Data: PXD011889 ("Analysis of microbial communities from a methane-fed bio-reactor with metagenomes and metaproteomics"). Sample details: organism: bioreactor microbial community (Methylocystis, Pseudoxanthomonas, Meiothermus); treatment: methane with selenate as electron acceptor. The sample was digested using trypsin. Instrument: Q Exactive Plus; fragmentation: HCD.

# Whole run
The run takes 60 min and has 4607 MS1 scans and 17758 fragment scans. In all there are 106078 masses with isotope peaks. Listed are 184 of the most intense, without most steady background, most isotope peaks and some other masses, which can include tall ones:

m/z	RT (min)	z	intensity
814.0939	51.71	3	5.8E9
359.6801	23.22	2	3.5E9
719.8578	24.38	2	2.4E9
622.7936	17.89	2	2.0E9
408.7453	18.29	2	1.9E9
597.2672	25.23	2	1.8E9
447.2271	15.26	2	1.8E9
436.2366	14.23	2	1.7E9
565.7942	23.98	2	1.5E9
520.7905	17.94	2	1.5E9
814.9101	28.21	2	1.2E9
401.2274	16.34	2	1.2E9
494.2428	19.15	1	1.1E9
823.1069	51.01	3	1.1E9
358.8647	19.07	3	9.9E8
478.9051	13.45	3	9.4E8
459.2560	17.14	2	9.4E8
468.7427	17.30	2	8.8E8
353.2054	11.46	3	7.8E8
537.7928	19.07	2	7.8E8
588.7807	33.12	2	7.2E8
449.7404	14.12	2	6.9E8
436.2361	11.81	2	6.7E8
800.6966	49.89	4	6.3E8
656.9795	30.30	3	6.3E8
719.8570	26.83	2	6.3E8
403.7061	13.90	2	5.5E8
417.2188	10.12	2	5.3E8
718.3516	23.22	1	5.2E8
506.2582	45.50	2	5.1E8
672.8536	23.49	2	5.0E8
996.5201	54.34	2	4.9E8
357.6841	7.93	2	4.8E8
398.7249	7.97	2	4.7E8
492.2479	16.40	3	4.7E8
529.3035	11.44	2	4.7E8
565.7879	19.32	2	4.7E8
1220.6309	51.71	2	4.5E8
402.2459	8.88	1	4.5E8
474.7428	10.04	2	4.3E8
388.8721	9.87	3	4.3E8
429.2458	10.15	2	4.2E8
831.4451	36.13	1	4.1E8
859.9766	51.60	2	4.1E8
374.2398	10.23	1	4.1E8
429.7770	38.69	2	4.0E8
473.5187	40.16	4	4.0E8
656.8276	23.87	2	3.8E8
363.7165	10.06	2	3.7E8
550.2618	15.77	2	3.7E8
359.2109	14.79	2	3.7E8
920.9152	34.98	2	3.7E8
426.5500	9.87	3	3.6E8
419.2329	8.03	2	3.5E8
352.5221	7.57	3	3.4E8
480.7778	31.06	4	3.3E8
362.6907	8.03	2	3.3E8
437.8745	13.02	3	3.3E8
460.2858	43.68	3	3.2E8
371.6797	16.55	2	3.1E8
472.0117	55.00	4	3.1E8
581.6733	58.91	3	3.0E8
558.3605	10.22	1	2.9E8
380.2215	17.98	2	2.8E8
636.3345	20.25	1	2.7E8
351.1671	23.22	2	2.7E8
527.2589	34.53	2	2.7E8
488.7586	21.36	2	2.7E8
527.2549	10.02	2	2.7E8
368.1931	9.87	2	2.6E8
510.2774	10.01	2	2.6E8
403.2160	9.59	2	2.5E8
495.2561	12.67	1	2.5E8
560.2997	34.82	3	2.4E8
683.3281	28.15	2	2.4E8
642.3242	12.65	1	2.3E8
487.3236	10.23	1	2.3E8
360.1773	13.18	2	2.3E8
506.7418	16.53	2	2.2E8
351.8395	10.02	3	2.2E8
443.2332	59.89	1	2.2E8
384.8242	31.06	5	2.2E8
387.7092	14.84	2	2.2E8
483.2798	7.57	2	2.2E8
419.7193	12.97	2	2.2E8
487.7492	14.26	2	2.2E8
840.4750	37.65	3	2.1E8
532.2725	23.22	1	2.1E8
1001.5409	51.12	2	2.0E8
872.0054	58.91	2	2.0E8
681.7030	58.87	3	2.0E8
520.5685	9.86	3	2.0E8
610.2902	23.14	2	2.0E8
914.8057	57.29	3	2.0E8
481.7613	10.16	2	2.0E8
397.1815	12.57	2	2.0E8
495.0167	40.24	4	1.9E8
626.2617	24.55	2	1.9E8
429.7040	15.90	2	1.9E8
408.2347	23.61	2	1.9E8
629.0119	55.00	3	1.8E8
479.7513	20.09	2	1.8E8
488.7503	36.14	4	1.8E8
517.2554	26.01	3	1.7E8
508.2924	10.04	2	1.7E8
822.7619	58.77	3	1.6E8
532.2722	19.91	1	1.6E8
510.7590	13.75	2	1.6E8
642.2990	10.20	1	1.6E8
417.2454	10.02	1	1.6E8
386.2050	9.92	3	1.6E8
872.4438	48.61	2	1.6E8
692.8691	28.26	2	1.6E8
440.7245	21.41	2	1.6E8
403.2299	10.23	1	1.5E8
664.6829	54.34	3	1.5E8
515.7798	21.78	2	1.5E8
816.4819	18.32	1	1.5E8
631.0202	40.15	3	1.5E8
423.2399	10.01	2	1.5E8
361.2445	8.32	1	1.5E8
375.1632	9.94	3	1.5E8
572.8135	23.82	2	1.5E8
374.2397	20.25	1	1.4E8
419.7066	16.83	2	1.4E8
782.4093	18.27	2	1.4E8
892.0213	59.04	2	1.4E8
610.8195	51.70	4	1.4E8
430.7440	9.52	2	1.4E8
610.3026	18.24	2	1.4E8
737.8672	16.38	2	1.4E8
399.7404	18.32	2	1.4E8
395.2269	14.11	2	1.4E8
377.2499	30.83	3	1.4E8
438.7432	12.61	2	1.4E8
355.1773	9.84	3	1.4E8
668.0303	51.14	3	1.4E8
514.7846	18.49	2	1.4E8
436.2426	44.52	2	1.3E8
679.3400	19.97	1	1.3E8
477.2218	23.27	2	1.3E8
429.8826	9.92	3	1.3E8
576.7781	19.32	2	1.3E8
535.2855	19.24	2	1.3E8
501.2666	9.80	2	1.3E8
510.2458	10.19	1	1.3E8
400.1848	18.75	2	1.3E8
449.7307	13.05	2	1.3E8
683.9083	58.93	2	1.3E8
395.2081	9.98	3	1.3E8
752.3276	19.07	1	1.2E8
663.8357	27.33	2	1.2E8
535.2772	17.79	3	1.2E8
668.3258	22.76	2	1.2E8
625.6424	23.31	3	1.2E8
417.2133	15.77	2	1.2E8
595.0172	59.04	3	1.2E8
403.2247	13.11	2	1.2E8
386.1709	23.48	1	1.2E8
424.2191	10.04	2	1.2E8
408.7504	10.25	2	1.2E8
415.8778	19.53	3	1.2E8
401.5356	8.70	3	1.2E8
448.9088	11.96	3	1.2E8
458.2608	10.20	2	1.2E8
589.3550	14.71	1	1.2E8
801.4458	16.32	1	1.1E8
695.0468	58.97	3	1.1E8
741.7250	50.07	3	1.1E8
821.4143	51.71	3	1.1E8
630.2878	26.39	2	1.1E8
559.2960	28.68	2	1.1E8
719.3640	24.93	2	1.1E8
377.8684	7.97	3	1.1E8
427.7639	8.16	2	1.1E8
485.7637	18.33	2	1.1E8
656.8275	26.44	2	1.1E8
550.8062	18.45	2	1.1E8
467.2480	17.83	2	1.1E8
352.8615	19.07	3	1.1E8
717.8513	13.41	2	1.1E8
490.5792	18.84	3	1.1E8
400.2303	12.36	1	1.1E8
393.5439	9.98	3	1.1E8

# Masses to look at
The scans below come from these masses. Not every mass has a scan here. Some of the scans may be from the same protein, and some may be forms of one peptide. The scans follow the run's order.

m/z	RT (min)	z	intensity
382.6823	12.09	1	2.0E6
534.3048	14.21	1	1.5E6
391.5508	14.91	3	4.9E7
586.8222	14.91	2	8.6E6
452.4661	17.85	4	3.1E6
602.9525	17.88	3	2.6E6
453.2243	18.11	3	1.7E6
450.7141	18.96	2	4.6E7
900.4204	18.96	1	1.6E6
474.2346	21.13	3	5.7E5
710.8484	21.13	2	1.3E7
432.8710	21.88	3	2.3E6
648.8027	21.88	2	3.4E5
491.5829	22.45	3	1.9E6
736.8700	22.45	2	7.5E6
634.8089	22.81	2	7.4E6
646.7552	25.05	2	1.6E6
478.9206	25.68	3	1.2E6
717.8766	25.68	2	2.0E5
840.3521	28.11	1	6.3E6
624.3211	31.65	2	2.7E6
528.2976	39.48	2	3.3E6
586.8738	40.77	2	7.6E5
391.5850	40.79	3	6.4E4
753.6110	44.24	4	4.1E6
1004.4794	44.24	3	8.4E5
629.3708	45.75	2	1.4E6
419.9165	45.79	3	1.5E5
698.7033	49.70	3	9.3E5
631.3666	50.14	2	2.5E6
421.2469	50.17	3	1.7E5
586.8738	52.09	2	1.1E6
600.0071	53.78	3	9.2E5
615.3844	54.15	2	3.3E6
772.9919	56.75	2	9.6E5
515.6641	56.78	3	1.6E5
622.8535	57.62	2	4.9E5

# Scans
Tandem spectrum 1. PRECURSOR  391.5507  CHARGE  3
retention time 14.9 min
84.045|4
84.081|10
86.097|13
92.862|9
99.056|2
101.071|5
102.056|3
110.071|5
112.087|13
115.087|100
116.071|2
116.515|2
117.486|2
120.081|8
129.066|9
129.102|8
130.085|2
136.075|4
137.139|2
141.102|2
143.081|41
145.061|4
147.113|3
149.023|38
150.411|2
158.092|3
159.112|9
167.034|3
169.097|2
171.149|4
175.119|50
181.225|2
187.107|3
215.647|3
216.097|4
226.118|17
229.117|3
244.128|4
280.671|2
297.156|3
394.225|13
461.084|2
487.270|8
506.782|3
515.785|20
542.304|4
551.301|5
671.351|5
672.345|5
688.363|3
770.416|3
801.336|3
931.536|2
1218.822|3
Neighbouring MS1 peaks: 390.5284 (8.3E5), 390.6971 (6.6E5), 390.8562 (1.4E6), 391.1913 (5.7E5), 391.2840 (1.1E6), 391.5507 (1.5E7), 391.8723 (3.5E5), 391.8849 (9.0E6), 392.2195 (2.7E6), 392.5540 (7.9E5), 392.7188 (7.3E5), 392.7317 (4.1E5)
Assigned peaks:
175.119  y1 +R
215.647  y3^2 +VR
394.225  y6^2 +VEE
487.270  y8^2 +SV
515.785  y9^2 +G
551.301  y10^2 +A
143.081  b2 +AA
158.092  y1-17
542.304  y4-17
671.351  y5-17
770.416  y6-17
506.782  y9-18^2
115.087  a2
101.071  internal AG-28
129.066  internal AG
145.061  internal GS
159.112  internal SV-28
169.097  internal SV-18
187.107  internal SV
216.097  internal AGS
226.118  internal GSV-18
229.117  internal VE
244.128  internal GSV
84.045  imm(E-18)
102.056  imm(E)
112.087  imm(R-17)
Rank 1: AAGSVVEEVRR
Posterior probability: 99%
Source protein: K(+)-insensitive pyrophosphate-energized proton pump (hppA, A0A9W6LRV1, Methylocystis echinoides)

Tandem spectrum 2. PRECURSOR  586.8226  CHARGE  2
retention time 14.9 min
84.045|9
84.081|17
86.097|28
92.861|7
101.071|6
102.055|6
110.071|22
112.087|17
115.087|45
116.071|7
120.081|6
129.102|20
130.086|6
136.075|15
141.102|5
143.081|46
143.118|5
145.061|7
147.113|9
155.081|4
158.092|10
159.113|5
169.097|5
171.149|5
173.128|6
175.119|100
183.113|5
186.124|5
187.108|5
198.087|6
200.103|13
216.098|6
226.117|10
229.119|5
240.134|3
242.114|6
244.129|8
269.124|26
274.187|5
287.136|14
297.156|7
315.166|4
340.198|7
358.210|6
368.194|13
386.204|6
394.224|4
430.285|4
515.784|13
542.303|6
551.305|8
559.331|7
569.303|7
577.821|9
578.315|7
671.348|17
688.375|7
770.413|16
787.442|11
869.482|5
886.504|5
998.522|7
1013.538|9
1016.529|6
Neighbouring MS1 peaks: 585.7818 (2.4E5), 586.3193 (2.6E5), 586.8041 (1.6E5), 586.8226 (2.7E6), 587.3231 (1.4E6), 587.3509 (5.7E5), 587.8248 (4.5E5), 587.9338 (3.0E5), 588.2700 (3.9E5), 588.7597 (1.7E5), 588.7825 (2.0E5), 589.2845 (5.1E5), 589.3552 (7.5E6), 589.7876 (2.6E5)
The same neutral mass as scan 1, in a different charge state and at about the same time. Recurring here: scan 1's b2, y1, y6^2, y9^2 and y10^2.
Assigned peaks:
175.119  y1 +R
430.285  y3 +VR
559.331  y4 +E
688.375  y5 +E
787.442  y6 +V
394.224  y6^2
886.504  y7 +V
515.784  y9^2 +GS
551.305  y10^2 +A
143.081  b2 +AA
200.103  b3 +G
287.136  b4 +S
386.204  b5 +V
998.522  b10
158.092  y1-17
542.303  y4-17
671.348  y5-17
770.413  y6-17
869.482  y7-17
1013.538  y9-17
269.124  b4-18
368.194  b5-18
115.087  a2
358.210  a5
577.821  p-18^2
578.315  p-17^2
145.061  internal GS
159.113  internal SV-28
169.097  internal SV-18
187.108  internal SV
198.087  internal AGS-18
216.098  internal AGS
226.117  internal GSV-18
229.119  internal VE
244.129  internal GSV
315.166  internal AGSV
84.045  imm(E-18)
102.055  imm(E)
112.087  imm(R-17)
Rank 1: AAGSVVEEVRR
Posterior probability: 99%
Source protein: K(+)-insensitive pyrophosphate-energized proton pump (hppA, A0A9W6LRV1, Methylocystis echinoides)

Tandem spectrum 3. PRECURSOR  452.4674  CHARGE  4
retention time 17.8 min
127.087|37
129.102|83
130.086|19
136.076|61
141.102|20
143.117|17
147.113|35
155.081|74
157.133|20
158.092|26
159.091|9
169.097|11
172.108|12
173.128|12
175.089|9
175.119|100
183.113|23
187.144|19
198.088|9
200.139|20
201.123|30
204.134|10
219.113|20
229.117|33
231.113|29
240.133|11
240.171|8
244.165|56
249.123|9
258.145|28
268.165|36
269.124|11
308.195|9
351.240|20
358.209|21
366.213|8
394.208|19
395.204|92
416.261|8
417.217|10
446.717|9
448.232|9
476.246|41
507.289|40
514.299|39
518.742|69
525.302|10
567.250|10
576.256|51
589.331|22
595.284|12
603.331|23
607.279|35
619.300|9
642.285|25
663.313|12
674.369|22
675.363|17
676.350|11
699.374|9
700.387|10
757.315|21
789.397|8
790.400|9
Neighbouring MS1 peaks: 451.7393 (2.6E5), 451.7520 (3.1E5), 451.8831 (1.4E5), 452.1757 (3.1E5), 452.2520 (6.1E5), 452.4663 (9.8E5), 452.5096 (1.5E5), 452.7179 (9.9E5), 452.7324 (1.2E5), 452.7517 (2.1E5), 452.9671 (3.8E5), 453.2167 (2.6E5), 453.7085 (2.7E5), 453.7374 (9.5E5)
Assigned peaks:
175.119  y1 +R
395.204  y3 +YG
607.279  y5 +PD
446.717  y7^2 +ER
518.742  y9^2 +GS
576.256  y10^2 +D
258.145  b2 +EK
525.302  b5 +PGI
158.092  y1-17
567.250  y10-18^2
240.133  b2-18
169.097  b3-18^2
394.208  b4-18
507.289  b5-18
268.165  internal PGI
136.076  imm(Y)
Rank 1: EKPGIMDGSERPDYGR
Posterior probability: 99%
Source protein: K(+)-insensitive pyrophosphate-energized proton pump (hppA, A0A9W6LRV1, Methylocystis echinoides)

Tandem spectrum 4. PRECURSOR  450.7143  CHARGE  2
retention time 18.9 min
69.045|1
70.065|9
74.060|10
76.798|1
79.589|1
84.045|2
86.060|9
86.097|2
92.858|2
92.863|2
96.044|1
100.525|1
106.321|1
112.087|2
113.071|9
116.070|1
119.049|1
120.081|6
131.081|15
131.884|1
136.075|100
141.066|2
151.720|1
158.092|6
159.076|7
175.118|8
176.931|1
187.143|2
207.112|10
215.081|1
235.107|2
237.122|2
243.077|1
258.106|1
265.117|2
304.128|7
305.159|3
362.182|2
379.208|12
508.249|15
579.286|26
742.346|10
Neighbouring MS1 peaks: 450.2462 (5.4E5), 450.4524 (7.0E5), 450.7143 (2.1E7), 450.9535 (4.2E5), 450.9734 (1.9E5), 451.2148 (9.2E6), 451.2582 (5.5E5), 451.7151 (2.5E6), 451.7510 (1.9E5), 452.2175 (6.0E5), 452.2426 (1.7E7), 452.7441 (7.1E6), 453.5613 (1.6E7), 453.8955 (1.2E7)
Assigned peaks:
175.118  y1 +R
379.208  y3 +GF
508.249  y4 +E
579.286  y5 +A
742.346  y6 +Y
159.076  b2 +GT
158.092  y1-17
305.159  y2-17
362.182  y3-17
141.066  b2-18
304.128  b3-18
131.081  a2
207.112  internal YA-28
235.107  internal YA
237.122  internal TY-28
258.106  internal AEG
265.117  internal TY
74.060  imm(T)
84.045  imm(E-18)
112.087  imm(R-17)
120.081  imm(F)
136.075  imm(Y)
Rank 1: GTYAEGFR
Posterior probability: 99%
Source protein: TonB-dependent receptor (IAE60_08200, A0A7G9TGZ4, Pseudoxanthomonas mexicana)

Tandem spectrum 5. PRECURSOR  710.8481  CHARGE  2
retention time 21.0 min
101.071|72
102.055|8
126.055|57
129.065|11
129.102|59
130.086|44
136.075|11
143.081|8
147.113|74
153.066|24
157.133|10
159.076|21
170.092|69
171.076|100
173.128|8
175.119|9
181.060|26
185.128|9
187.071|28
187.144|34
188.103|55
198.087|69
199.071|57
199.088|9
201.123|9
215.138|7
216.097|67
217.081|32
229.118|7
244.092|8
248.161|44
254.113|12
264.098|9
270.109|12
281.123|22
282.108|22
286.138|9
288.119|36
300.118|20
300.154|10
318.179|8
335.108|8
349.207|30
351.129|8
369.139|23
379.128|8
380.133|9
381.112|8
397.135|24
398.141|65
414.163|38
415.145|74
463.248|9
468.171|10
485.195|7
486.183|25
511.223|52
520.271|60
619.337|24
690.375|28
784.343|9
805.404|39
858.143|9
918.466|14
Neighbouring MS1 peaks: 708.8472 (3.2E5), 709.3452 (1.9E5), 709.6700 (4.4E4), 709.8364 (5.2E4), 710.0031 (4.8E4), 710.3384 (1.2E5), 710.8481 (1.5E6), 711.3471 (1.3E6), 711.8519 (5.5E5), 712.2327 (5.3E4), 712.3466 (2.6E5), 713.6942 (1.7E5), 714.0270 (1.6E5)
Assigned peaks:
147.113  y1 +K
248.161  y2 +T
349.207  y3 +T
463.248  y4 +N
520.271  y5 +G
619.337  y6 +V
690.375  y7 +A
805.404  y8 +D
216.097  b2 +QS
129.102  y1-18
130.086  y1-17
198.087  b2-18
199.071  b2-17
300.118  b3-17
414.163  b4-18
415.145  b4-17
485.195  b5-18
486.183  b5-17
784.343  b8-18
101.071  a1
188.103  a2
157.133  internal AL-28
159.076  internal DA-28
185.128  internal AL
187.071  internal DA
201.123  internal LD-28
217.081  internal TD
229.118  internal LD
270.109  internal TDA-18
286.138  internal DAV
288.119  internal TDA
300.154  internal DAL
199.088  b2-18 13C
Rank 1: QSTDALDAVGNTTK
Posterior probability: 99%
Source protein: K(+)-insensitive pyrophosphate-energized proton pump (hppA, A0A9W6LRV1, Methylocystis echinoides)

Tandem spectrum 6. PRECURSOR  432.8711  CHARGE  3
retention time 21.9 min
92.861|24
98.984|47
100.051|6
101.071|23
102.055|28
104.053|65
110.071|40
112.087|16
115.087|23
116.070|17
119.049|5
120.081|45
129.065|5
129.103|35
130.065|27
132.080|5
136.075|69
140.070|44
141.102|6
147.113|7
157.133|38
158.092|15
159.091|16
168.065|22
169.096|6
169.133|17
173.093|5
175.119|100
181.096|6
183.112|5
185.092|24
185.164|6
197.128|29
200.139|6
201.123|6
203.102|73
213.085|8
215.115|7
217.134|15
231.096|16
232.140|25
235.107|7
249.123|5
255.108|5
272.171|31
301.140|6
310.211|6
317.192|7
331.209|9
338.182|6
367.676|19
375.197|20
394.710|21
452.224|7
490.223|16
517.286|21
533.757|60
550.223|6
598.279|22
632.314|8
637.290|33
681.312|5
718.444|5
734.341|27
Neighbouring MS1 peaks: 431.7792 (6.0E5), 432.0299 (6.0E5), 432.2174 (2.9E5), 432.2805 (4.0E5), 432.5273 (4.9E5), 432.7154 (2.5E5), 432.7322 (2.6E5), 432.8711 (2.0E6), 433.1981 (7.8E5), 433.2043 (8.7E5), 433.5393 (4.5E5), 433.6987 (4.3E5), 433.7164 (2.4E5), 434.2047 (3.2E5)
Assigned peaks:
175.119  y1 +R
232.140  y2 +G
331.209  y3 +V
517.286  y4 +W
632.314  y5 +D
394.710  y6^2 +R
452.224  y7^2 +D
533.757  y8^2 +Y
598.279  y9^2 +E
231.096  b2 +TE
158.092  y1-17
215.115  y2-17
213.085  b2-18
203.102  a2
550.223  internal YDRD
102.055  imm(E)
112.087  imm(R-17)
136.075  imm(Y)
159.091  imm(W)
Rank 1: TEYDRDWVGR
Posterior probability: 99%
Source protein: Long-chain fatty acid transport protein (EA660_15580, A0A4V2HCQ7, Pseudoxanthomonas winnipegensis)

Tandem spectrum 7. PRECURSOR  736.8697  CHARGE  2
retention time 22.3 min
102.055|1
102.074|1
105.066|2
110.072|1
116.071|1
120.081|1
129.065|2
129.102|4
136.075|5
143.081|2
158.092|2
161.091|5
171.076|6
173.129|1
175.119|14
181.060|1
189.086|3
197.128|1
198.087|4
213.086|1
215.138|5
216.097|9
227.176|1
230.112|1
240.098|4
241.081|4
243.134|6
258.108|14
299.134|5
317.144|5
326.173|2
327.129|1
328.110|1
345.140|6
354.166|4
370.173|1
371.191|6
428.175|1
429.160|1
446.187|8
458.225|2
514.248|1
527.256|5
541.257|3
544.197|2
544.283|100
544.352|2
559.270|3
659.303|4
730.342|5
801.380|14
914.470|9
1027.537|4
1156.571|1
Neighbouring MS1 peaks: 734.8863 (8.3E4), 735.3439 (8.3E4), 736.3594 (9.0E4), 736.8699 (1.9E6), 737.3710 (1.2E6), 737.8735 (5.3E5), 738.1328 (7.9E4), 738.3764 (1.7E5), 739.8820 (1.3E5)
Assigned peaks:
175.119  y1 +R
544.283  y5
659.303  y6 +D
730.342  y7 +A
801.380  y8 +A
914.470  y9 +L
1027.537  y10 +L
189.086  b2 +TS
317.144  b3 +Q
446.187  b4 +E
559.270  b5 +L
158.092  y1-17
527.256  y5-17
171.076  b2-18
299.134  b3-18
428.175  b4-18
429.160  b4-17
541.257  b5-18
161.091  a2
143.081  internal AA
198.087  internal SQ-18
213.086  internal DP
215.138  internal EL-28
216.097  internal SQ
227.176  internal LL
230.112  internal QE-28
240.098  internal QE-18
243.134  internal EL
258.108  internal QE
327.129  internal SQE-18
345.140  internal SQE
370.173  internal PGSQ
371.191  internal QEL
458.225  internal SQEL
102.055  imm(E)
Rank 1: TSQELLAADPGSQR
Posterior probability: 99%
Source protein: K(+)-insensitive pyrophosphate-energized proton pump (hppA, A0A9W6LRV1, Methylocystis echinoides)

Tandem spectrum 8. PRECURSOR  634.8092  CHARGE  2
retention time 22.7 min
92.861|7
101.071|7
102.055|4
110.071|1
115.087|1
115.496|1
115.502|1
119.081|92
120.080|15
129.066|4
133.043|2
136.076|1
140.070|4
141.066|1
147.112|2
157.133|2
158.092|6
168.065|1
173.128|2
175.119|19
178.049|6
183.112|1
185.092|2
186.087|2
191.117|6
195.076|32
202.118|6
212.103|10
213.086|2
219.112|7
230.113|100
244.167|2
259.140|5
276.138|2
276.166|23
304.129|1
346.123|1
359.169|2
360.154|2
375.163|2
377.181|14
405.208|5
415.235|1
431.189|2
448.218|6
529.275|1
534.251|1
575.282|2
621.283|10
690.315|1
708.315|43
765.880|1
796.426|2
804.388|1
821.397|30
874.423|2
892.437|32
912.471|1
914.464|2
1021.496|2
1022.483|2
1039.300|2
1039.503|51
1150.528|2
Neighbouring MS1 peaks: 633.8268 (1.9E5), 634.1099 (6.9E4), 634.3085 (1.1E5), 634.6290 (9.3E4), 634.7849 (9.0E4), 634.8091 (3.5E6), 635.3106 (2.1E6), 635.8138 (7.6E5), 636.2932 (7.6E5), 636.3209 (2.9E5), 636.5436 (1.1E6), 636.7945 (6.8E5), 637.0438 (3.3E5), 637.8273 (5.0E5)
Assigned peaks:
175.119  y1 +R
276.166  y2 +T
405.208  y3 +E
534.251  y4 +E
621.283  y5 +S
708.315  y6 +S
821.397  y7 +I
892.437  y8 +A
1039.503  y9 +F
230.113  b2 +TQ
377.181  b3 +F
448.218  b4 +A
158.092  y1-17
259.140  y2-17
874.423  y8-18
1021.496  y9-18
1022.483  y9-17
1150.528  y10-17
575.282  y10-18^2
212.103  b2-18
213.086  b2-17
359.169  b3-18
360.154  b3-17
431.189  b4-17
202.118  a2
191.117  internal FA-28
219.112  internal FA
346.123  internal SEE
101.071  imm(Q)
102.055  imm(E)
120.080  imm(F)
Rank 1: TQFAISSEETR
Posterior probability: 99%
Source protein: Beta sliding clamp (F7D13_08615, A0ABX6EIX3, Methylocystis rosea)

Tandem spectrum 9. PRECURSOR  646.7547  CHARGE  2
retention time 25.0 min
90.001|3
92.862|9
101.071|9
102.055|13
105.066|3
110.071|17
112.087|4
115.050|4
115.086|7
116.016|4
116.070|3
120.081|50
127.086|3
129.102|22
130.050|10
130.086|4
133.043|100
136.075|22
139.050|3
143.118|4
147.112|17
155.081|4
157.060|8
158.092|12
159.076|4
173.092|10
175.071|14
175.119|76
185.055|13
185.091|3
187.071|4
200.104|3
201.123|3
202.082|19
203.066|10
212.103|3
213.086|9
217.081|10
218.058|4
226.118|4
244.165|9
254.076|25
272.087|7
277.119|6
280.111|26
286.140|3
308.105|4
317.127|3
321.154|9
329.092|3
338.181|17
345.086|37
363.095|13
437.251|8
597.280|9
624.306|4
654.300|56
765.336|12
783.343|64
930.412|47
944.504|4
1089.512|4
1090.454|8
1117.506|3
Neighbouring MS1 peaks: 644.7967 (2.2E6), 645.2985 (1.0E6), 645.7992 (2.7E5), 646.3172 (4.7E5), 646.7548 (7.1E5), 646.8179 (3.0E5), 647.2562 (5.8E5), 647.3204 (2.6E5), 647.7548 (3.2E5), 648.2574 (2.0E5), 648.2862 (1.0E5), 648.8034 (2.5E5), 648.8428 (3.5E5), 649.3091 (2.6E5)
Assigned peaks:
175.119  y1 +R
338.181  y2 +Y
437.251  y3 +V
597.280  y4 +C(cam)
654.300  y5 +G
783.343  y6 +E
930.412  y7 +F
203.066  b2 +DS
363.095  b3 +C(cam)
158.092  y1-17
321.154  y2-17
765.336  y6-18
185.055  b2-18
345.086  b3-18
175.071  a2
159.076  internal EG-28
187.071  internal EG
218.058  internal GC(cam)
277.119  internal FE
280.111  internal C(cam)F-28
308.105  internal C(cam)F
317.127  internal GC(cam)V
102.055  imm(E)
112.087  imm(R-17)
120.081  imm(F)
133.043  imm(C(cam))
136.075  imm(Y)
Rank 1: DSC(cam)FEGC(cam)VYR
Posterior probability: 99%
Source protein: 6-carboxy-5,6,7,8-tetrahydropterin synthase (LMG27198_00730, A0A9W6GQK5, Methylocystis echinoides)

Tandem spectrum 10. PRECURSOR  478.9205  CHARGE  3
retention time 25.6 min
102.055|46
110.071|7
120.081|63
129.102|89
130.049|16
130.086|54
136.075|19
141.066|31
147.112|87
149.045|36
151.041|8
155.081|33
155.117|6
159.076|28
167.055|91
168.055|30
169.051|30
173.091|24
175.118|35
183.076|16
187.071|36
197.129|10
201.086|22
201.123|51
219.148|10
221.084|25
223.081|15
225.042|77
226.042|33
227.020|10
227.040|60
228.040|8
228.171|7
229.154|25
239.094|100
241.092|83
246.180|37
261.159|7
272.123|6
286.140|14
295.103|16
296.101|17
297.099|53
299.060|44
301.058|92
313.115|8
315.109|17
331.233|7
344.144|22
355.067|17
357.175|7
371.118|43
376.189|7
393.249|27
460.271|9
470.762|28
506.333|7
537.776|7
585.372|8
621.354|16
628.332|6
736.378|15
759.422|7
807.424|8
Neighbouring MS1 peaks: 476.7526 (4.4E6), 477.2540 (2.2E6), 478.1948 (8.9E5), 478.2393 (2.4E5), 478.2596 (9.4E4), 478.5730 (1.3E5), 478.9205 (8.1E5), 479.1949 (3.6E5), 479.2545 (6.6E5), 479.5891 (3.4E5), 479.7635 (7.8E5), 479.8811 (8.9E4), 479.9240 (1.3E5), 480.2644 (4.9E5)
Assigned peaks:
147.112  y1 +K
246.180  y2 +V
393.249  y3 +F
197.129  y3^2
506.333  y4 +I
621.354  y5 +D
736.378  y6 +D
807.424  y7 +A
228.171  b2 +VK
628.332  b6
129.102  y1-18
130.086  y1-17
229.154  y2-17
102.055  imm(E)
120.081  imm(F)
Rank 1: VKEAAEADDIFVK
Posterior probability: 99%
Source protein: DNA gyrase subunit B (gyrB_2, A0A9W6GW22, Methylocystis echinoides)

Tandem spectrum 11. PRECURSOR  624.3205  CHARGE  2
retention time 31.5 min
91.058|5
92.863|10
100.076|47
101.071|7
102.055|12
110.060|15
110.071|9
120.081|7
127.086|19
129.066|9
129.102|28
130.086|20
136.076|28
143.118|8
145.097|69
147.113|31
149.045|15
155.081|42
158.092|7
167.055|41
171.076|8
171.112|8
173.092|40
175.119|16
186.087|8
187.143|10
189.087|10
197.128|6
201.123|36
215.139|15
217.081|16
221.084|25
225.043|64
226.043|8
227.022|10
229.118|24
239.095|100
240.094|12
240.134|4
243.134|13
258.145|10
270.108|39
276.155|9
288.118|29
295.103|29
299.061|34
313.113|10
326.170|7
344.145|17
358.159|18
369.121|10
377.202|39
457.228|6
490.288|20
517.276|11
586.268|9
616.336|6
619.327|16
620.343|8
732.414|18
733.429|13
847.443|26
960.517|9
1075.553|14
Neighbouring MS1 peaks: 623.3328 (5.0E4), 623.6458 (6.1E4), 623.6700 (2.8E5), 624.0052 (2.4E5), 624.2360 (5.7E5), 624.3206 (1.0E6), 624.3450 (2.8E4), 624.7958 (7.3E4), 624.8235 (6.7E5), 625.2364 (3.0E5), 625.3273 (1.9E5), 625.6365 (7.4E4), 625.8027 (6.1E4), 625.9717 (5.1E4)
Assigned peaks:
147.113  y1 +K
276.155  y2 +E
377.202  y3 +T
490.288  y4 +I
619.327  y5 +E
732.414  y6 +L
847.443  y7 +D
960.517  y8 +L
1075.553  y9 +D
173.092  b2 +AT
288.118  b3 +D
129.102  y1-18
130.086  y1-17
258.145  y2-18
155.081  b2-18
270.108  b3-18
145.097  a2
344.145  internal DLD
358.159  internal DLE
457.228  internal DLDL
102.055  imm(E)
Rank 1: ATDLDLEITEK
Posterior probability: 99%
Source protein: Beta sliding clamp (F7D13_08615, A0ABX6EIX3, Methylocystis rosea)

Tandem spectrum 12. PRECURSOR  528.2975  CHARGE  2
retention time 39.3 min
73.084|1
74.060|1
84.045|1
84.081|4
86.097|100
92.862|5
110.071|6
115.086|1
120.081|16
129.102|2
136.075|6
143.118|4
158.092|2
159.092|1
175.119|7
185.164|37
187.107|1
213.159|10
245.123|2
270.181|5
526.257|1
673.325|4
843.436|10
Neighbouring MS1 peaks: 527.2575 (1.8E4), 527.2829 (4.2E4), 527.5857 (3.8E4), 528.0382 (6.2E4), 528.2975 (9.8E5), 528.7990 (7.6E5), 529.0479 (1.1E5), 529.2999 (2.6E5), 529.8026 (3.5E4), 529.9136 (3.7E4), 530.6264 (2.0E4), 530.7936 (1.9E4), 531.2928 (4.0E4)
Assigned peaks:
175.119  y1 +R
526.257  y4 +TYS
673.325  y5 +F
843.436  y7 +GL
213.159  b2 +VI
270.181  b3 +G
158.092  y1-17
245.123  y2-17
185.164  a2
74.060  imm(T)
86.097  imm(L/I)
120.081  imm(F)
136.075  imm(Y)
Rank 1: VIGLFTYSR
Posterior probability: 98%
Source protein: FHA domain-containing protein (F7D13_09000, A0ABX6EHC4, Methylocystis rosea)

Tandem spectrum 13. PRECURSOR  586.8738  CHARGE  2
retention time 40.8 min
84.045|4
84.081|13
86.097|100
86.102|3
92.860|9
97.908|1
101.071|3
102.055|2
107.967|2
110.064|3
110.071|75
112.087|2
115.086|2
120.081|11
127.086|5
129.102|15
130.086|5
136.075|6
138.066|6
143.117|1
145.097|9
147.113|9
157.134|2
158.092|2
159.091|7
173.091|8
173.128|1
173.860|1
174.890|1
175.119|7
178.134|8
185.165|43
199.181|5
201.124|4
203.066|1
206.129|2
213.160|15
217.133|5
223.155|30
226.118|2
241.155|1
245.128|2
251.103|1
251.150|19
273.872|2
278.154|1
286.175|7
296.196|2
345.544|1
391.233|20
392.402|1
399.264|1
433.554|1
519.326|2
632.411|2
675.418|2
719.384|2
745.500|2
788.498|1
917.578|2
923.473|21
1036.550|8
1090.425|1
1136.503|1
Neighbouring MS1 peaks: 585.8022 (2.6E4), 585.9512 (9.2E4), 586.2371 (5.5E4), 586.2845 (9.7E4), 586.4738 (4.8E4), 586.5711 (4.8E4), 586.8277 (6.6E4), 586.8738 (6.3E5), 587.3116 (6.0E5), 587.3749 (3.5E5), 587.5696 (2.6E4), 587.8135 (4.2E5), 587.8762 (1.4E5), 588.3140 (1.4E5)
Assigned peaks:
147.113  y1 +K
391.233  y3 +PF
519.326  y4 +K
632.411  y5 +I
745.500  y6 +I
129.102  y1-18
130.086  y1-17
84.045  imm(E-18)
84.081  imm(K-17)
86.097  imm(L/I)
102.055  imm(E)
120.081  imm(F)
Rank 1: KVEAIIKPFK
Posterior probability: 98%
Source protein: Nitrogen regulatory protein P-II (LMG27198_15260, A0A9W6GT39, Methylocystis echinoides)

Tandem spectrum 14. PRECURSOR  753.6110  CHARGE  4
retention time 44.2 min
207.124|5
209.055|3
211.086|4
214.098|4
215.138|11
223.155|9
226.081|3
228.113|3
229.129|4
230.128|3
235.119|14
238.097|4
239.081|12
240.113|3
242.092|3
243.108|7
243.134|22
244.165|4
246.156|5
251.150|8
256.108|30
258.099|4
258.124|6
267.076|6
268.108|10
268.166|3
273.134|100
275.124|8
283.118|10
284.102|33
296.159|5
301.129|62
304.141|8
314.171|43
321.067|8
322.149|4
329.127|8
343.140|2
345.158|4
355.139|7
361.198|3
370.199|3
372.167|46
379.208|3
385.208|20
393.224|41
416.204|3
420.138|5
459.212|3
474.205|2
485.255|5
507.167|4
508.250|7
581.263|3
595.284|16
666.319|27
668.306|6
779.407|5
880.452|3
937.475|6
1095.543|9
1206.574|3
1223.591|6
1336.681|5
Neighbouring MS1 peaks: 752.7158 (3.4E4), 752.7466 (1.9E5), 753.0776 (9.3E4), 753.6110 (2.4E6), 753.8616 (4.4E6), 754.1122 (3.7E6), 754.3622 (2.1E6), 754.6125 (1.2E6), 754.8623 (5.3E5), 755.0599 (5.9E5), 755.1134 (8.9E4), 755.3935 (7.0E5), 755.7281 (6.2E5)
Assigned peaks:
246.156  y2 +AR
393.224  y3 +F
508.250  y4 +D
595.284  y5 +S
301.129  b2 +NW
372.167  b3 +A
485.255  b4 +I
229.129  y2-17
283.118  b2-18
284.102  b2-17
355.139  b3-17
668.306  b6-17
273.134  a2
207.124  internal PH-28
215.138  internal TI
223.155  internal HI-28
230.128  internal WA-28
235.119  internal PH
243.134  internal IE
251.150  internal HI
258.124  internal WA
268.166  internal VAP
275.124  internal HH
296.159  internal AIE-18
314.171  internal AIE
321.067  internal C(cam)C(cam)
345.158  internal AIC(cam)
379.208  internal HIQ
385.208  internal AIEA
420.138  internal C(cam)C(cam)V
474.205  internal EAIC(cam)
Rank 1: NWAIEAIC(cam)C(cam)VAPHHIQGTGTISSDFAR
Posterior probability: 90%
Source protein: OmpW family protein (EHO51_14550, A0A3G8M7G7, Methylocystis rosea)

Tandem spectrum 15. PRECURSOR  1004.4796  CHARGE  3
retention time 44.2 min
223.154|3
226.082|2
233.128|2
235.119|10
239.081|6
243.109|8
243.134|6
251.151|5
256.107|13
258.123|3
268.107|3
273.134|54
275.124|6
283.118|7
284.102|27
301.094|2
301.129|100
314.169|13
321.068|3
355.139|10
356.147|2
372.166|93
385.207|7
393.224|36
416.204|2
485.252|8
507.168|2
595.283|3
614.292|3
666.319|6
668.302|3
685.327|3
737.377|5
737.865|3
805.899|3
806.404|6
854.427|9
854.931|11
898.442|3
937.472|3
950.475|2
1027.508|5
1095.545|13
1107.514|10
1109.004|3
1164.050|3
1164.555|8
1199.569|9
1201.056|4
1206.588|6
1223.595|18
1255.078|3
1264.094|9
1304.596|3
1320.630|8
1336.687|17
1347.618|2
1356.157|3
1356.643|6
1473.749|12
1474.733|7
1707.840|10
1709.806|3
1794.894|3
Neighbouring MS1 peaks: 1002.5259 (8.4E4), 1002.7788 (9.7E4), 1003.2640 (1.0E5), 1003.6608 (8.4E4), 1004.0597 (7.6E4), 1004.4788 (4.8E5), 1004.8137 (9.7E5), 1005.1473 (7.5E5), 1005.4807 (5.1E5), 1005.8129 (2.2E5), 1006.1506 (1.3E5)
The same neutral mass as scan 14, at another charge and at about the same time. The peaks in common include scan 14's b2, b3, b4, y3 and y5.
Assigned peaks:
393.224  y3 +FAR
595.283  y5 +SD
1794.894  y17
1027.508  y19^2 +C(cam)V
1107.514  y20^2 +C(cam)
1164.050  y21^2 +I
1199.569  y22^2 +A
1264.094  y23^2 +E
1320.630  y24^2 +I
1356.157  y25^2 +A
301.129  b2 +NW
372.166  b3 +A
485.252  b4 +I
614.292  b5 +E
685.327  b6 +A
1109.004  b20^2
1255.078  y23-18^2
283.118  b2-18
284.102  b2-17
355.139  b3-17
668.302  b6-17
273.134  a2
223.154  internal HI-28
235.119  internal PH
243.134  internal IE
251.151  internal HI
258.123  internal WA
275.124  internal HH
314.169  internal AIE
321.068  internal C(cam)C(cam)
385.207  internal AIEA
1164.555  y21^2 13C
Rank 1: NWAIEAIC(cam)C(cam)VAPHHIQGTGTISSDFAR
Posterior probability: 90%
Source protein: OmpW family protein (EHO51_14550, A0A3G8M7G7, Methylocystis rosea)

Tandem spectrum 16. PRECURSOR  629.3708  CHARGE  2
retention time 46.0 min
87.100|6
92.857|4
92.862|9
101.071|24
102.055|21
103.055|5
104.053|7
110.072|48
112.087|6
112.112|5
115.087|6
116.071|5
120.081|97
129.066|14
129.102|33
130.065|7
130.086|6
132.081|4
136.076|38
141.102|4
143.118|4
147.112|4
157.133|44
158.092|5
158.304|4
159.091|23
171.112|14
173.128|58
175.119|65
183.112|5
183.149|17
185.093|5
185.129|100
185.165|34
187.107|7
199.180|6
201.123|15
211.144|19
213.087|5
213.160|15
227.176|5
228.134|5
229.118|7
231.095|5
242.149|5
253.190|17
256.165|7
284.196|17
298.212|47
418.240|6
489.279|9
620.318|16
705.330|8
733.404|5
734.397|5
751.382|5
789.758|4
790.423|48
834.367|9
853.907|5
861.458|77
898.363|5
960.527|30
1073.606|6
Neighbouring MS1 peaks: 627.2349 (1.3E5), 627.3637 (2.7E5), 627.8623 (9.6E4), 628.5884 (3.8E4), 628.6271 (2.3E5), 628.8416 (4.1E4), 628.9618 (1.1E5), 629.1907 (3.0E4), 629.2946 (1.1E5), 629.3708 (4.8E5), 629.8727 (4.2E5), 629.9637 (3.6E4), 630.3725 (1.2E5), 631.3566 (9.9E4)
Assigned peaks:
175.119  y1 +R
418.240  y4 +SGV
489.279  y5 +A
620.318  y6 +M
733.404  y7 +L
790.423  y8 +G
861.458  y9 +A
960.527  y10 +V
1073.606  y11 +L
185.129  b2 +LA
298.212  b3 +L
158.092  y1-17
157.133  a2
101.071  internal AG-28
129.066  internal AG
143.118  internal VA-28
171.112  internal VA
185.165  internal LV-28
213.160  internal LV
228.134  internal VAG
242.149  internal AGL
284.196  internal ALV
104.053  imm(M)
112.087  imm(R-17)
Rank 1: LALVAGLMASGVR
Posterior probability: 99%
Source protein: Phosphoglucomutase (LMG27198_27410, A0A9W6GVF2, Methylocystis echinoides)

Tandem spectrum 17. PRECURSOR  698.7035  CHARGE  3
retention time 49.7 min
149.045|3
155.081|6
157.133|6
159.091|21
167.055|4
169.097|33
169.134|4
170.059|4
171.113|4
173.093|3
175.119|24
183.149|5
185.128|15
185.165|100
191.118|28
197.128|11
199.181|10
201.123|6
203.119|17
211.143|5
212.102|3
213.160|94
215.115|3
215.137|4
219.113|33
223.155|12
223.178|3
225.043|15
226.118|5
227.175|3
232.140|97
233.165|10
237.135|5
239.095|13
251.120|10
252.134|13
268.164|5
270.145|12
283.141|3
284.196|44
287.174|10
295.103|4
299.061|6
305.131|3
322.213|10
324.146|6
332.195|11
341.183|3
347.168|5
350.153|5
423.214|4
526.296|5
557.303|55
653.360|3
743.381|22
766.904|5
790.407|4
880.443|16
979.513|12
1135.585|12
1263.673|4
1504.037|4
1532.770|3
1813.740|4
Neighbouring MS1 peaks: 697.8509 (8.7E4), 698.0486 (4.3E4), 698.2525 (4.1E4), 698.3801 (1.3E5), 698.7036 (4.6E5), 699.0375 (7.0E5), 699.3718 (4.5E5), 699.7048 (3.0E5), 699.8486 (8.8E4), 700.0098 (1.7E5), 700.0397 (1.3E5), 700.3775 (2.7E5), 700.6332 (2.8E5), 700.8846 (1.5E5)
Assigned peaks:
175.119  y1 +R
232.140  y2 +G
347.168  y3 +D
557.303  y5 +PL
743.381  y6 +W
880.443  y7 +H
979.513  y8 +V
1135.585  y10 +GV
1263.673  y11 +Q
766.904  y14^2 +PAT
213.160  b2 +VL
284.196  b3 +A
215.115  y2-17
185.165  a2
155.081  internal AT-18
157.133  internal LA-28
169.097  internal PA
173.093  internal AT
183.149  internal PL-28
185.128  internal LA
191.118  internal AF-28
211.143  internal PL
219.113  internal AF
237.135  internal VH
252.134  internal PAT-18
270.145  internal PAT
324.146  internal HW
332.195  internal LAF
350.153  internal AFM
423.214  internal VHW
159.091  imm(W)
Rank 1: VLAFMPATQGVVHWPLDGR
Posterior probability: 99%
Source protein: Methyltransferase domain-containing protein (EHO51_11680, A0A3G8M642, Methylocystis rosea)

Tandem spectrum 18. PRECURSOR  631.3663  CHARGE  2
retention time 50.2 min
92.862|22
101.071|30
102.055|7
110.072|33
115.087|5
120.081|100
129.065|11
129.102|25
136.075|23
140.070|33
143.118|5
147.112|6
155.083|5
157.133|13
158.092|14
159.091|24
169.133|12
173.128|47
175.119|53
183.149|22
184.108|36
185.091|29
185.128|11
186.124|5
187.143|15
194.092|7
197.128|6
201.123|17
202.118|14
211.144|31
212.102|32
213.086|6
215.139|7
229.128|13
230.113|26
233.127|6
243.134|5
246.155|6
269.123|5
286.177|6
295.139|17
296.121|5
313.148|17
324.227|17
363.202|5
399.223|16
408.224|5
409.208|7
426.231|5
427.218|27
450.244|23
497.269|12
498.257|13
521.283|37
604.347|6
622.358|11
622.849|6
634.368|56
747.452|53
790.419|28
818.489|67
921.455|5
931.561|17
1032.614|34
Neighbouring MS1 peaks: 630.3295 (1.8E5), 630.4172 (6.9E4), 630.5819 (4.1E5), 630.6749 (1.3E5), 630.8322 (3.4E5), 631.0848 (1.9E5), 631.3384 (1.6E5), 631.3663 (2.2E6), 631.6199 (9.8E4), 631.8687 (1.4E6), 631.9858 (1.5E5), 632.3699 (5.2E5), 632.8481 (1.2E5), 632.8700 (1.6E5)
Assigned peaks:
175.119  y1 +R
246.155  y2 +A
450.244  y4 +GF
521.283  y5 +A
634.368  y6 +L
747.452  y7 +I
818.489  y8 +A
931.561  y9 +L
1032.614  y10 +T
230.113  b2 +QT
158.092  y1-17
229.128  y2-17
212.102  b2-18
213.086  b2-17
313.148  b3-18
426.231  b4-18
427.218  b4-17
497.269  b5-18
498.257  b5-17
101.071  a1
202.118  a2
622.358  p-18^2
622.849  p-17^2
129.065  internal AG
157.133  internal LA-28
185.128  internal LA
187.143  internal TL-28
197.128  internal TL-18
215.139  internal TL
286.177  internal TLA
120.081  imm(F)
Rank 1: QTTLAILAGFAR
Posterior probability: 99%
Source protein: Cobaltochelatase subunit CobS (cobS_1, A0A9W6GQT1, Methylocystis echinoides)

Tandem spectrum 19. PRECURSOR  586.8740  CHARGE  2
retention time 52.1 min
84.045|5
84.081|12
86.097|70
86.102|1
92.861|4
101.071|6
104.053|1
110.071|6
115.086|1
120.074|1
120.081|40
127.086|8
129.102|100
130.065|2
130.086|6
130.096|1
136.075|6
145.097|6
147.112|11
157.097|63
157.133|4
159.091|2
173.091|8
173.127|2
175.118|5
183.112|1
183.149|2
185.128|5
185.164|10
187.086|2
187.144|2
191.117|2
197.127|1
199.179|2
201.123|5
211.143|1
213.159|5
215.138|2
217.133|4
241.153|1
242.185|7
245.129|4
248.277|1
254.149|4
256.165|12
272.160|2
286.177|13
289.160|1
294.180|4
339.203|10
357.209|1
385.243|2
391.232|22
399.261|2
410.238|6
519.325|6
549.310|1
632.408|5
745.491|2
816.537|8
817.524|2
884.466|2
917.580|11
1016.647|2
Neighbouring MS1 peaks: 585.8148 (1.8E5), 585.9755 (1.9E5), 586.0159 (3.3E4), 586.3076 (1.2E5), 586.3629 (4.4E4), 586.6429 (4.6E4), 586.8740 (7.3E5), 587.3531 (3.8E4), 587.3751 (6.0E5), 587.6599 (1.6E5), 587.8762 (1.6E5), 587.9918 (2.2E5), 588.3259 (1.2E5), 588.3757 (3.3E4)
The same precursor as scan 13, but 11 min later. Shared peaks include scan 13's y1, y3, y4, y5 and y6.
Assigned peaks:
147.112  y1 +K
294.180  y2 +F
391.232  y3 +P
519.325  y4 +K
632.408  y5 +I
745.491  y6 +I
816.537  y7 +A
357.209  b3 +KVE
129.102  y1-18
130.086  y1-17
211.143  b2-17
339.203  b3-18
410.238  b4-18
84.045  imm(E-18)
84.081  imm(K-17)
86.097  imm(L/I)
120.081  imm(F)
Rank 1: KVEAIIKPFK
Posterior probability: 99%
Source protein: Nitrogen regulatory protein P-II (LMG27198_15260, A0A9W6GT39, Methylocystis echinoides)

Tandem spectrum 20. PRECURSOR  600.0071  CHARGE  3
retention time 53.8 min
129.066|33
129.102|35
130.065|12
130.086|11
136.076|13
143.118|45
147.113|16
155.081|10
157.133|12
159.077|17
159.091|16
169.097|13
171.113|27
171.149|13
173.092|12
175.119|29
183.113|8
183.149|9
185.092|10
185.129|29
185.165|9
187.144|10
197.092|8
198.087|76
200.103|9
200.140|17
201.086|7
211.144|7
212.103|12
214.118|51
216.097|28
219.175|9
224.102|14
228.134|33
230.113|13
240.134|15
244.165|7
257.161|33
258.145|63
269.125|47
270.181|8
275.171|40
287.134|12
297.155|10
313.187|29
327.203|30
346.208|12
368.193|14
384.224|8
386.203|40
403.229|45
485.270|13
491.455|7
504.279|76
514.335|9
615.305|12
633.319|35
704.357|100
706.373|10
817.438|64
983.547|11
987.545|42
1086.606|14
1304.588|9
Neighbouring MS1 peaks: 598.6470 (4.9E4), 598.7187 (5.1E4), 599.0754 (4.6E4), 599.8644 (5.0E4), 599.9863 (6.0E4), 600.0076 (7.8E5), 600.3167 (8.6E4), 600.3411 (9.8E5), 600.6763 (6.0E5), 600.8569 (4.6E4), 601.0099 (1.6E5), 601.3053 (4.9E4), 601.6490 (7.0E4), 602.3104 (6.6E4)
Assigned peaks:
147.113  y1 +K
275.171  y2 +Q
346.208  y3 +A
403.229  y4 +G
504.279  y5 +T
633.319  y6 +E
704.357  y7 +A
817.438  y8 +L
987.545  y10 +GI
1086.606  y11 +V
129.066  b2 +GA
216.097  b3 +S
287.134  b4 +A
386.203  b5 +V
485.270  b6 +V
129.102  y1-18
130.086  y1-17
257.161  y2-18
258.145  y2-17
615.305  y6-18
198.087  b3-18
269.125  b4-18
368.193  b5-18
143.118  internal AV-28
157.133  internal LA-28
159.077  internal AS
171.113  internal AV
173.092  internal AE-28
185.129  internal LA
200.103  internal AQ
200.140  internal NL-28
201.086  internal AE
212.103  internal ASA-18
214.118  internal VN
228.134  internal NL
230.113  internal ASA
270.181  internal AVV
313.187  internal VVN
327.203  internal VNL
384.224  internal AVVN
Rank 1: GASAVVNLVGILAETGAQK
Posterior probability: 99%
Source protein: Complex I NDUFA9 subunit family protein (F7D13_10435, A0ABX6EI10, Methylocystis rosea)

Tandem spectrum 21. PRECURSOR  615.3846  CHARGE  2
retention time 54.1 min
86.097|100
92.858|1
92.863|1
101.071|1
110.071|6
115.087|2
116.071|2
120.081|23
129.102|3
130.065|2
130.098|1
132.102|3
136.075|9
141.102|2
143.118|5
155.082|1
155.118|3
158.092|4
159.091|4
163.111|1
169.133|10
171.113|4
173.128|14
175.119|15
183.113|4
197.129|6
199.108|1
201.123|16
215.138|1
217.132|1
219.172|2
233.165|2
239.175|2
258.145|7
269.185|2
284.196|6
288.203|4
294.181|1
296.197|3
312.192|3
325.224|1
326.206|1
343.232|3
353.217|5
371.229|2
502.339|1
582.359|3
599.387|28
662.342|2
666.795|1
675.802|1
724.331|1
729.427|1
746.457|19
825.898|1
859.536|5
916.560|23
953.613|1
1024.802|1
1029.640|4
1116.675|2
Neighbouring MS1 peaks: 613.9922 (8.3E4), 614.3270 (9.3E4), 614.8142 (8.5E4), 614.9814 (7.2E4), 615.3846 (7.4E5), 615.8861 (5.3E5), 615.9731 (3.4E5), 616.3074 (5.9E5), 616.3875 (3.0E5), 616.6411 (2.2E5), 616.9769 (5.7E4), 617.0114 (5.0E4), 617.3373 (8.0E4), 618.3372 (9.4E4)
Assigned peaks:
175.119  y1 +R
288.203  y2 +L
502.339  y4 +TL
599.387  y5 +P
746.457  y6 +F
859.536  y7 +L
916.560  y8 +G
1029.640  y9 +L
1116.675  y10 +S
201.123  b2 +IS
371.229  b4 +LG
158.092  y1-17
582.359  y5-17
729.427  y6-17
183.113  b2-18
296.197  b3-18
353.217  b4-18
173.128  a2
343.232  a4
143.118  internal LG-28
171.113  internal LG
197.129  internal TL-18
199.108  internal PT
215.138  internal TL
258.145  internal SLG
284.196  internal LGL
294.181  internal PTL-18
312.192  internal PTL
86.097  imm(L/I)
120.081  imm(F)
Rank 1: ISLGLFPTLLR
Posterior probability: 99%
Source protein: a variant or close relative of Complex I NDUFA9 subunit family protein (F7D13_10435, A0ABX6EI10, Methylocystis rosea)

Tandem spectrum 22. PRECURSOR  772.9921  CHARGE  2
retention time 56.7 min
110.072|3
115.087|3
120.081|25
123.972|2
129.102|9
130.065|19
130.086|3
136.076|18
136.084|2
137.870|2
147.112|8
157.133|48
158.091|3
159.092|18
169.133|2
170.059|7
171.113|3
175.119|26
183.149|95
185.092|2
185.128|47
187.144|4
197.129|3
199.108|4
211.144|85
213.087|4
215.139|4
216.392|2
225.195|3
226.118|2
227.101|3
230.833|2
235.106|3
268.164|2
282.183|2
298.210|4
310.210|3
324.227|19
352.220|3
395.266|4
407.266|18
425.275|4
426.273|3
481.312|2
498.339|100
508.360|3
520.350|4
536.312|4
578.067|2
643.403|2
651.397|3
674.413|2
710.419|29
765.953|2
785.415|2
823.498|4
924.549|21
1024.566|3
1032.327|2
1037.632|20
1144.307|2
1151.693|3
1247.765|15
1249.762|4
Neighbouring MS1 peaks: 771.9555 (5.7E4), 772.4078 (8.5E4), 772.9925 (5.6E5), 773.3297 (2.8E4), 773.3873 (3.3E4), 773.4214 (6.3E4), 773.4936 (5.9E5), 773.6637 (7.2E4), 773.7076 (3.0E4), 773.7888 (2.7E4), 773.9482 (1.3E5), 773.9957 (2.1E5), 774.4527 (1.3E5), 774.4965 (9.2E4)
Assigned peaks:
175.119  y1 +R
498.339  y4 +PLL
710.419  y6 +PD
823.498  y7 +L
924.549  y8 +T
1037.632  y9 +I
1247.765  y11 +PI
185.128  b2 +AI
298.210  b3 +L
395.266  b4 +P
158.091  y1-17
481.312  y4-17
157.133  a2
183.149  internal LP-28
185.092  internal PD-28
187.144  internal IT-28
197.129  internal IT-18
211.144  internal LP
213.087  internal PD
215.139  internal IT
324.227  internal ILP
425.275  internal PIIT
Rank 1: AILPIITLPDPLLR
Posterior probability: 99%
Source protein: Peptide deformylase (def, A0A3G8M781, Methylocystis rosea)

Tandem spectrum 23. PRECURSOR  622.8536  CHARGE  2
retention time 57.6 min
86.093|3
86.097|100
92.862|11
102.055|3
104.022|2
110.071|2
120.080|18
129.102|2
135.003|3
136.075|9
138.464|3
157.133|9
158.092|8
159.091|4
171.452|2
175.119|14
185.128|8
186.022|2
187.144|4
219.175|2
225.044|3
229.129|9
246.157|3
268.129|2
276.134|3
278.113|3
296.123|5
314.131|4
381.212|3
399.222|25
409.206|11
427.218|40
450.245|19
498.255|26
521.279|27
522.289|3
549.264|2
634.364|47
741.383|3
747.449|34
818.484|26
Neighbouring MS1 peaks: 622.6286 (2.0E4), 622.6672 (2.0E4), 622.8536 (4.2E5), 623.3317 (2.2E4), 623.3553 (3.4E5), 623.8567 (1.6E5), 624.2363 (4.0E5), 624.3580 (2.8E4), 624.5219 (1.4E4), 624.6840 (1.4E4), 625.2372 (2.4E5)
Relative to scan 18, the neutral mass is about 17.03 Da lighter. The peaks in common include that scan's y1, y2, y4, y5, y6, y7 and y8.
Assigned peaks:
175.119  y1 +R
246.157  y2 +A
450.245  y4 +GF
521.279  y5 +A
634.364  y6 +L
747.449  y7 +I
818.484  y8 +A
314.131  b3 +(pyro)-QTT
427.218  b4 +L
498.255  b5 +A
158.092  y1-17
229.129  y2-17
296.123  b3-18
409.206  b4-18
399.222  a4
157.133  internal LA-28
185.128  internal LA
276.134  internal AGF
86.097  imm(L/I)
120.080  imm(F)
Rank 1: (pyro)-QTTLAILAGFAR
Posterior probability: 99%
Source protein: Cobaltochelatase subunit CobS (cobS_1, A0A9W6GQT1, Methylocystis echinoides)

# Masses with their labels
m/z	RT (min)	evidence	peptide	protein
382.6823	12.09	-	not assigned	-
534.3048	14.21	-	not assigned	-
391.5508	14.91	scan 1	AAGSVVEEVRR	hppA
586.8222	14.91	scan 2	AAGSVVEEVRR	hppA
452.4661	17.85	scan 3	EKPGIMDGSERPDYGR	hppA
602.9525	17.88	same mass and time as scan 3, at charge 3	EKPGIMDGSERPDYGR	hppA
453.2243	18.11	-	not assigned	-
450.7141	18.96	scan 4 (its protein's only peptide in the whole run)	GTYAEGFR	TonB-dependent receptor (A0A7G9TGZ4) (rests on one peptide)
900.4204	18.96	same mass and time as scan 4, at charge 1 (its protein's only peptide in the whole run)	GTYAEGFR	TonB-dependent receptor (A0A7G9TGZ4) (rests on one peptide)
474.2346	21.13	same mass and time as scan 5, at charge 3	QSTDALDAVGNTTK	hppA
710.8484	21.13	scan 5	QSTDALDAVGNTTK	hppA
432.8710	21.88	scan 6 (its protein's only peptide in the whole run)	TEYDRDWVGR	Long-chain fatty acid transport protein (A0A4V2HCQ7) (rests on one peptide)
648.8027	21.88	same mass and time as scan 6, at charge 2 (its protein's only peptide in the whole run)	TEYDRDWVGR	Long-chain fatty acid transport protein (A0A4V2HCQ7) (rests on one peptide)
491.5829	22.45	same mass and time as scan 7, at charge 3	TSQELLAADPGSQR	hppA
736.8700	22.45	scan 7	TSQELLAADPGSQR	hppA
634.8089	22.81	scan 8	TQFAISSEETR	Beta sliding clamp (A0ABX6EIX3)
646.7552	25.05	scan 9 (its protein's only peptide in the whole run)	DSC(cam)FEGC(cam)VYR	6-carboxy-5,6,7,8-tetrahydropterin synthase (A0A9W6GQK5) (rests on one peptide)
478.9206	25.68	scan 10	VKEAAEADDIFVK	DNA gyrase subunit B (A0A9W6GW22)
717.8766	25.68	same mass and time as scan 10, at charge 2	VKEAAEADDIFVK	DNA gyrase subunit B (A0A9W6GW22)
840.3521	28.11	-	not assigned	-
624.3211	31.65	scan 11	ATDLDLEITEK	Beta sliding clamp (A0ABX6EIX3)
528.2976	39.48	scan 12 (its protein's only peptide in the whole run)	VIGLFTYSR	FHA domain-containing protein (A0ABX6EHC4) (rests on one peptide)
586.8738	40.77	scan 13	KVEAIIKPFK	Nitrogen regulatory protein P-II (A0A9W6GT39)
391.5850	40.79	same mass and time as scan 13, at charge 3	KVEAIIKPFK	Nitrogen regulatory protein P-II (A0A9W6GT39)
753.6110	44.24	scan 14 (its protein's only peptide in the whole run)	NWAIEAIC(cam)C(cam)VAPHHIQGTGTISSDFAR	OmpW family protein (A0A3G8M7G7) (rests on one peptide)
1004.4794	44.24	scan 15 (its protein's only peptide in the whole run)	NWAIEAIC(cam)C(cam)VAPHHIQGTGTISSDFAR	OmpW family protein (A0A3G8M7G7) (rests on one peptide)
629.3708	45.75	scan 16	LALVAGLMASGVR	Phosphoglucomutase (A0A9W6GVF2)
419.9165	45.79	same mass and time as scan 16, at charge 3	LALVAGLMASGVR	Phosphoglucomutase (A0A9W6GVF2)
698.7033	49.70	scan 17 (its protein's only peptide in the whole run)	VLAFMPATQGVVHWPLDGR	Methyltransferase domain-containing protein (A0A3G8M642) (rests on one peptide)
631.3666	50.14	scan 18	QTTLAILAGFAR	Cobaltochelatase subunit CobS (A0A9W6GQT1)
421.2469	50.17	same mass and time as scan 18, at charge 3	QTTLAILAGFAR	Cobaltochelatase subunit CobS (A0A9W6GQT1)
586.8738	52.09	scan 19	KVEAIIKPFK	Nitrogen regulatory protein P-II (A0A9W6GT39)
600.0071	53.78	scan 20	GASAVVNLVGILAETGAQK	Complex I NDUFA9 subunit family protein (A0ABX6EI10)
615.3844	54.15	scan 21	ISLGLFPTLLR	a variant or close relative of Complex I NDUFA9 subunit family protein (A0ABX6EI10)
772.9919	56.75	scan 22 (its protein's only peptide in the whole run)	AILPIITLPDPLLR	def (rests on one peptide)
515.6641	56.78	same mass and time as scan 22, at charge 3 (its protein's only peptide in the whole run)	AILPIITLPDPLLR	def (rests on one peptide)
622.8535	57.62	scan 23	(pyro)-QTTLAILAGFAR	Cobaltochelatase subunit CobS (A0A9W6GQT1)

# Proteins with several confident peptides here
- Scans 1, 2, 3, 5 and 7: 4 peptides of K(+)-insensitive pyrophosphate-energized proton pump (hppA, A0A9W6LRV1, Methylocystis echinoides). These scans cover residues 20-33, 472-485, 562-572 and 576-591 of its 730 residues.
- Scans 8 and 11: 2 peptides of Beta sliding clamp (F7D13_08615, A0ABX6EIX3, Methylocystis rosea). These scans cover residues 46-56 and 143-153 of its 372 residues.
- Scans 20 and 21: 2 peptides of Complex I NDUFA9 subunit family protein (F7D13_10435, A0ABX6EI10, Methylocystis rosea) or of its close relatives.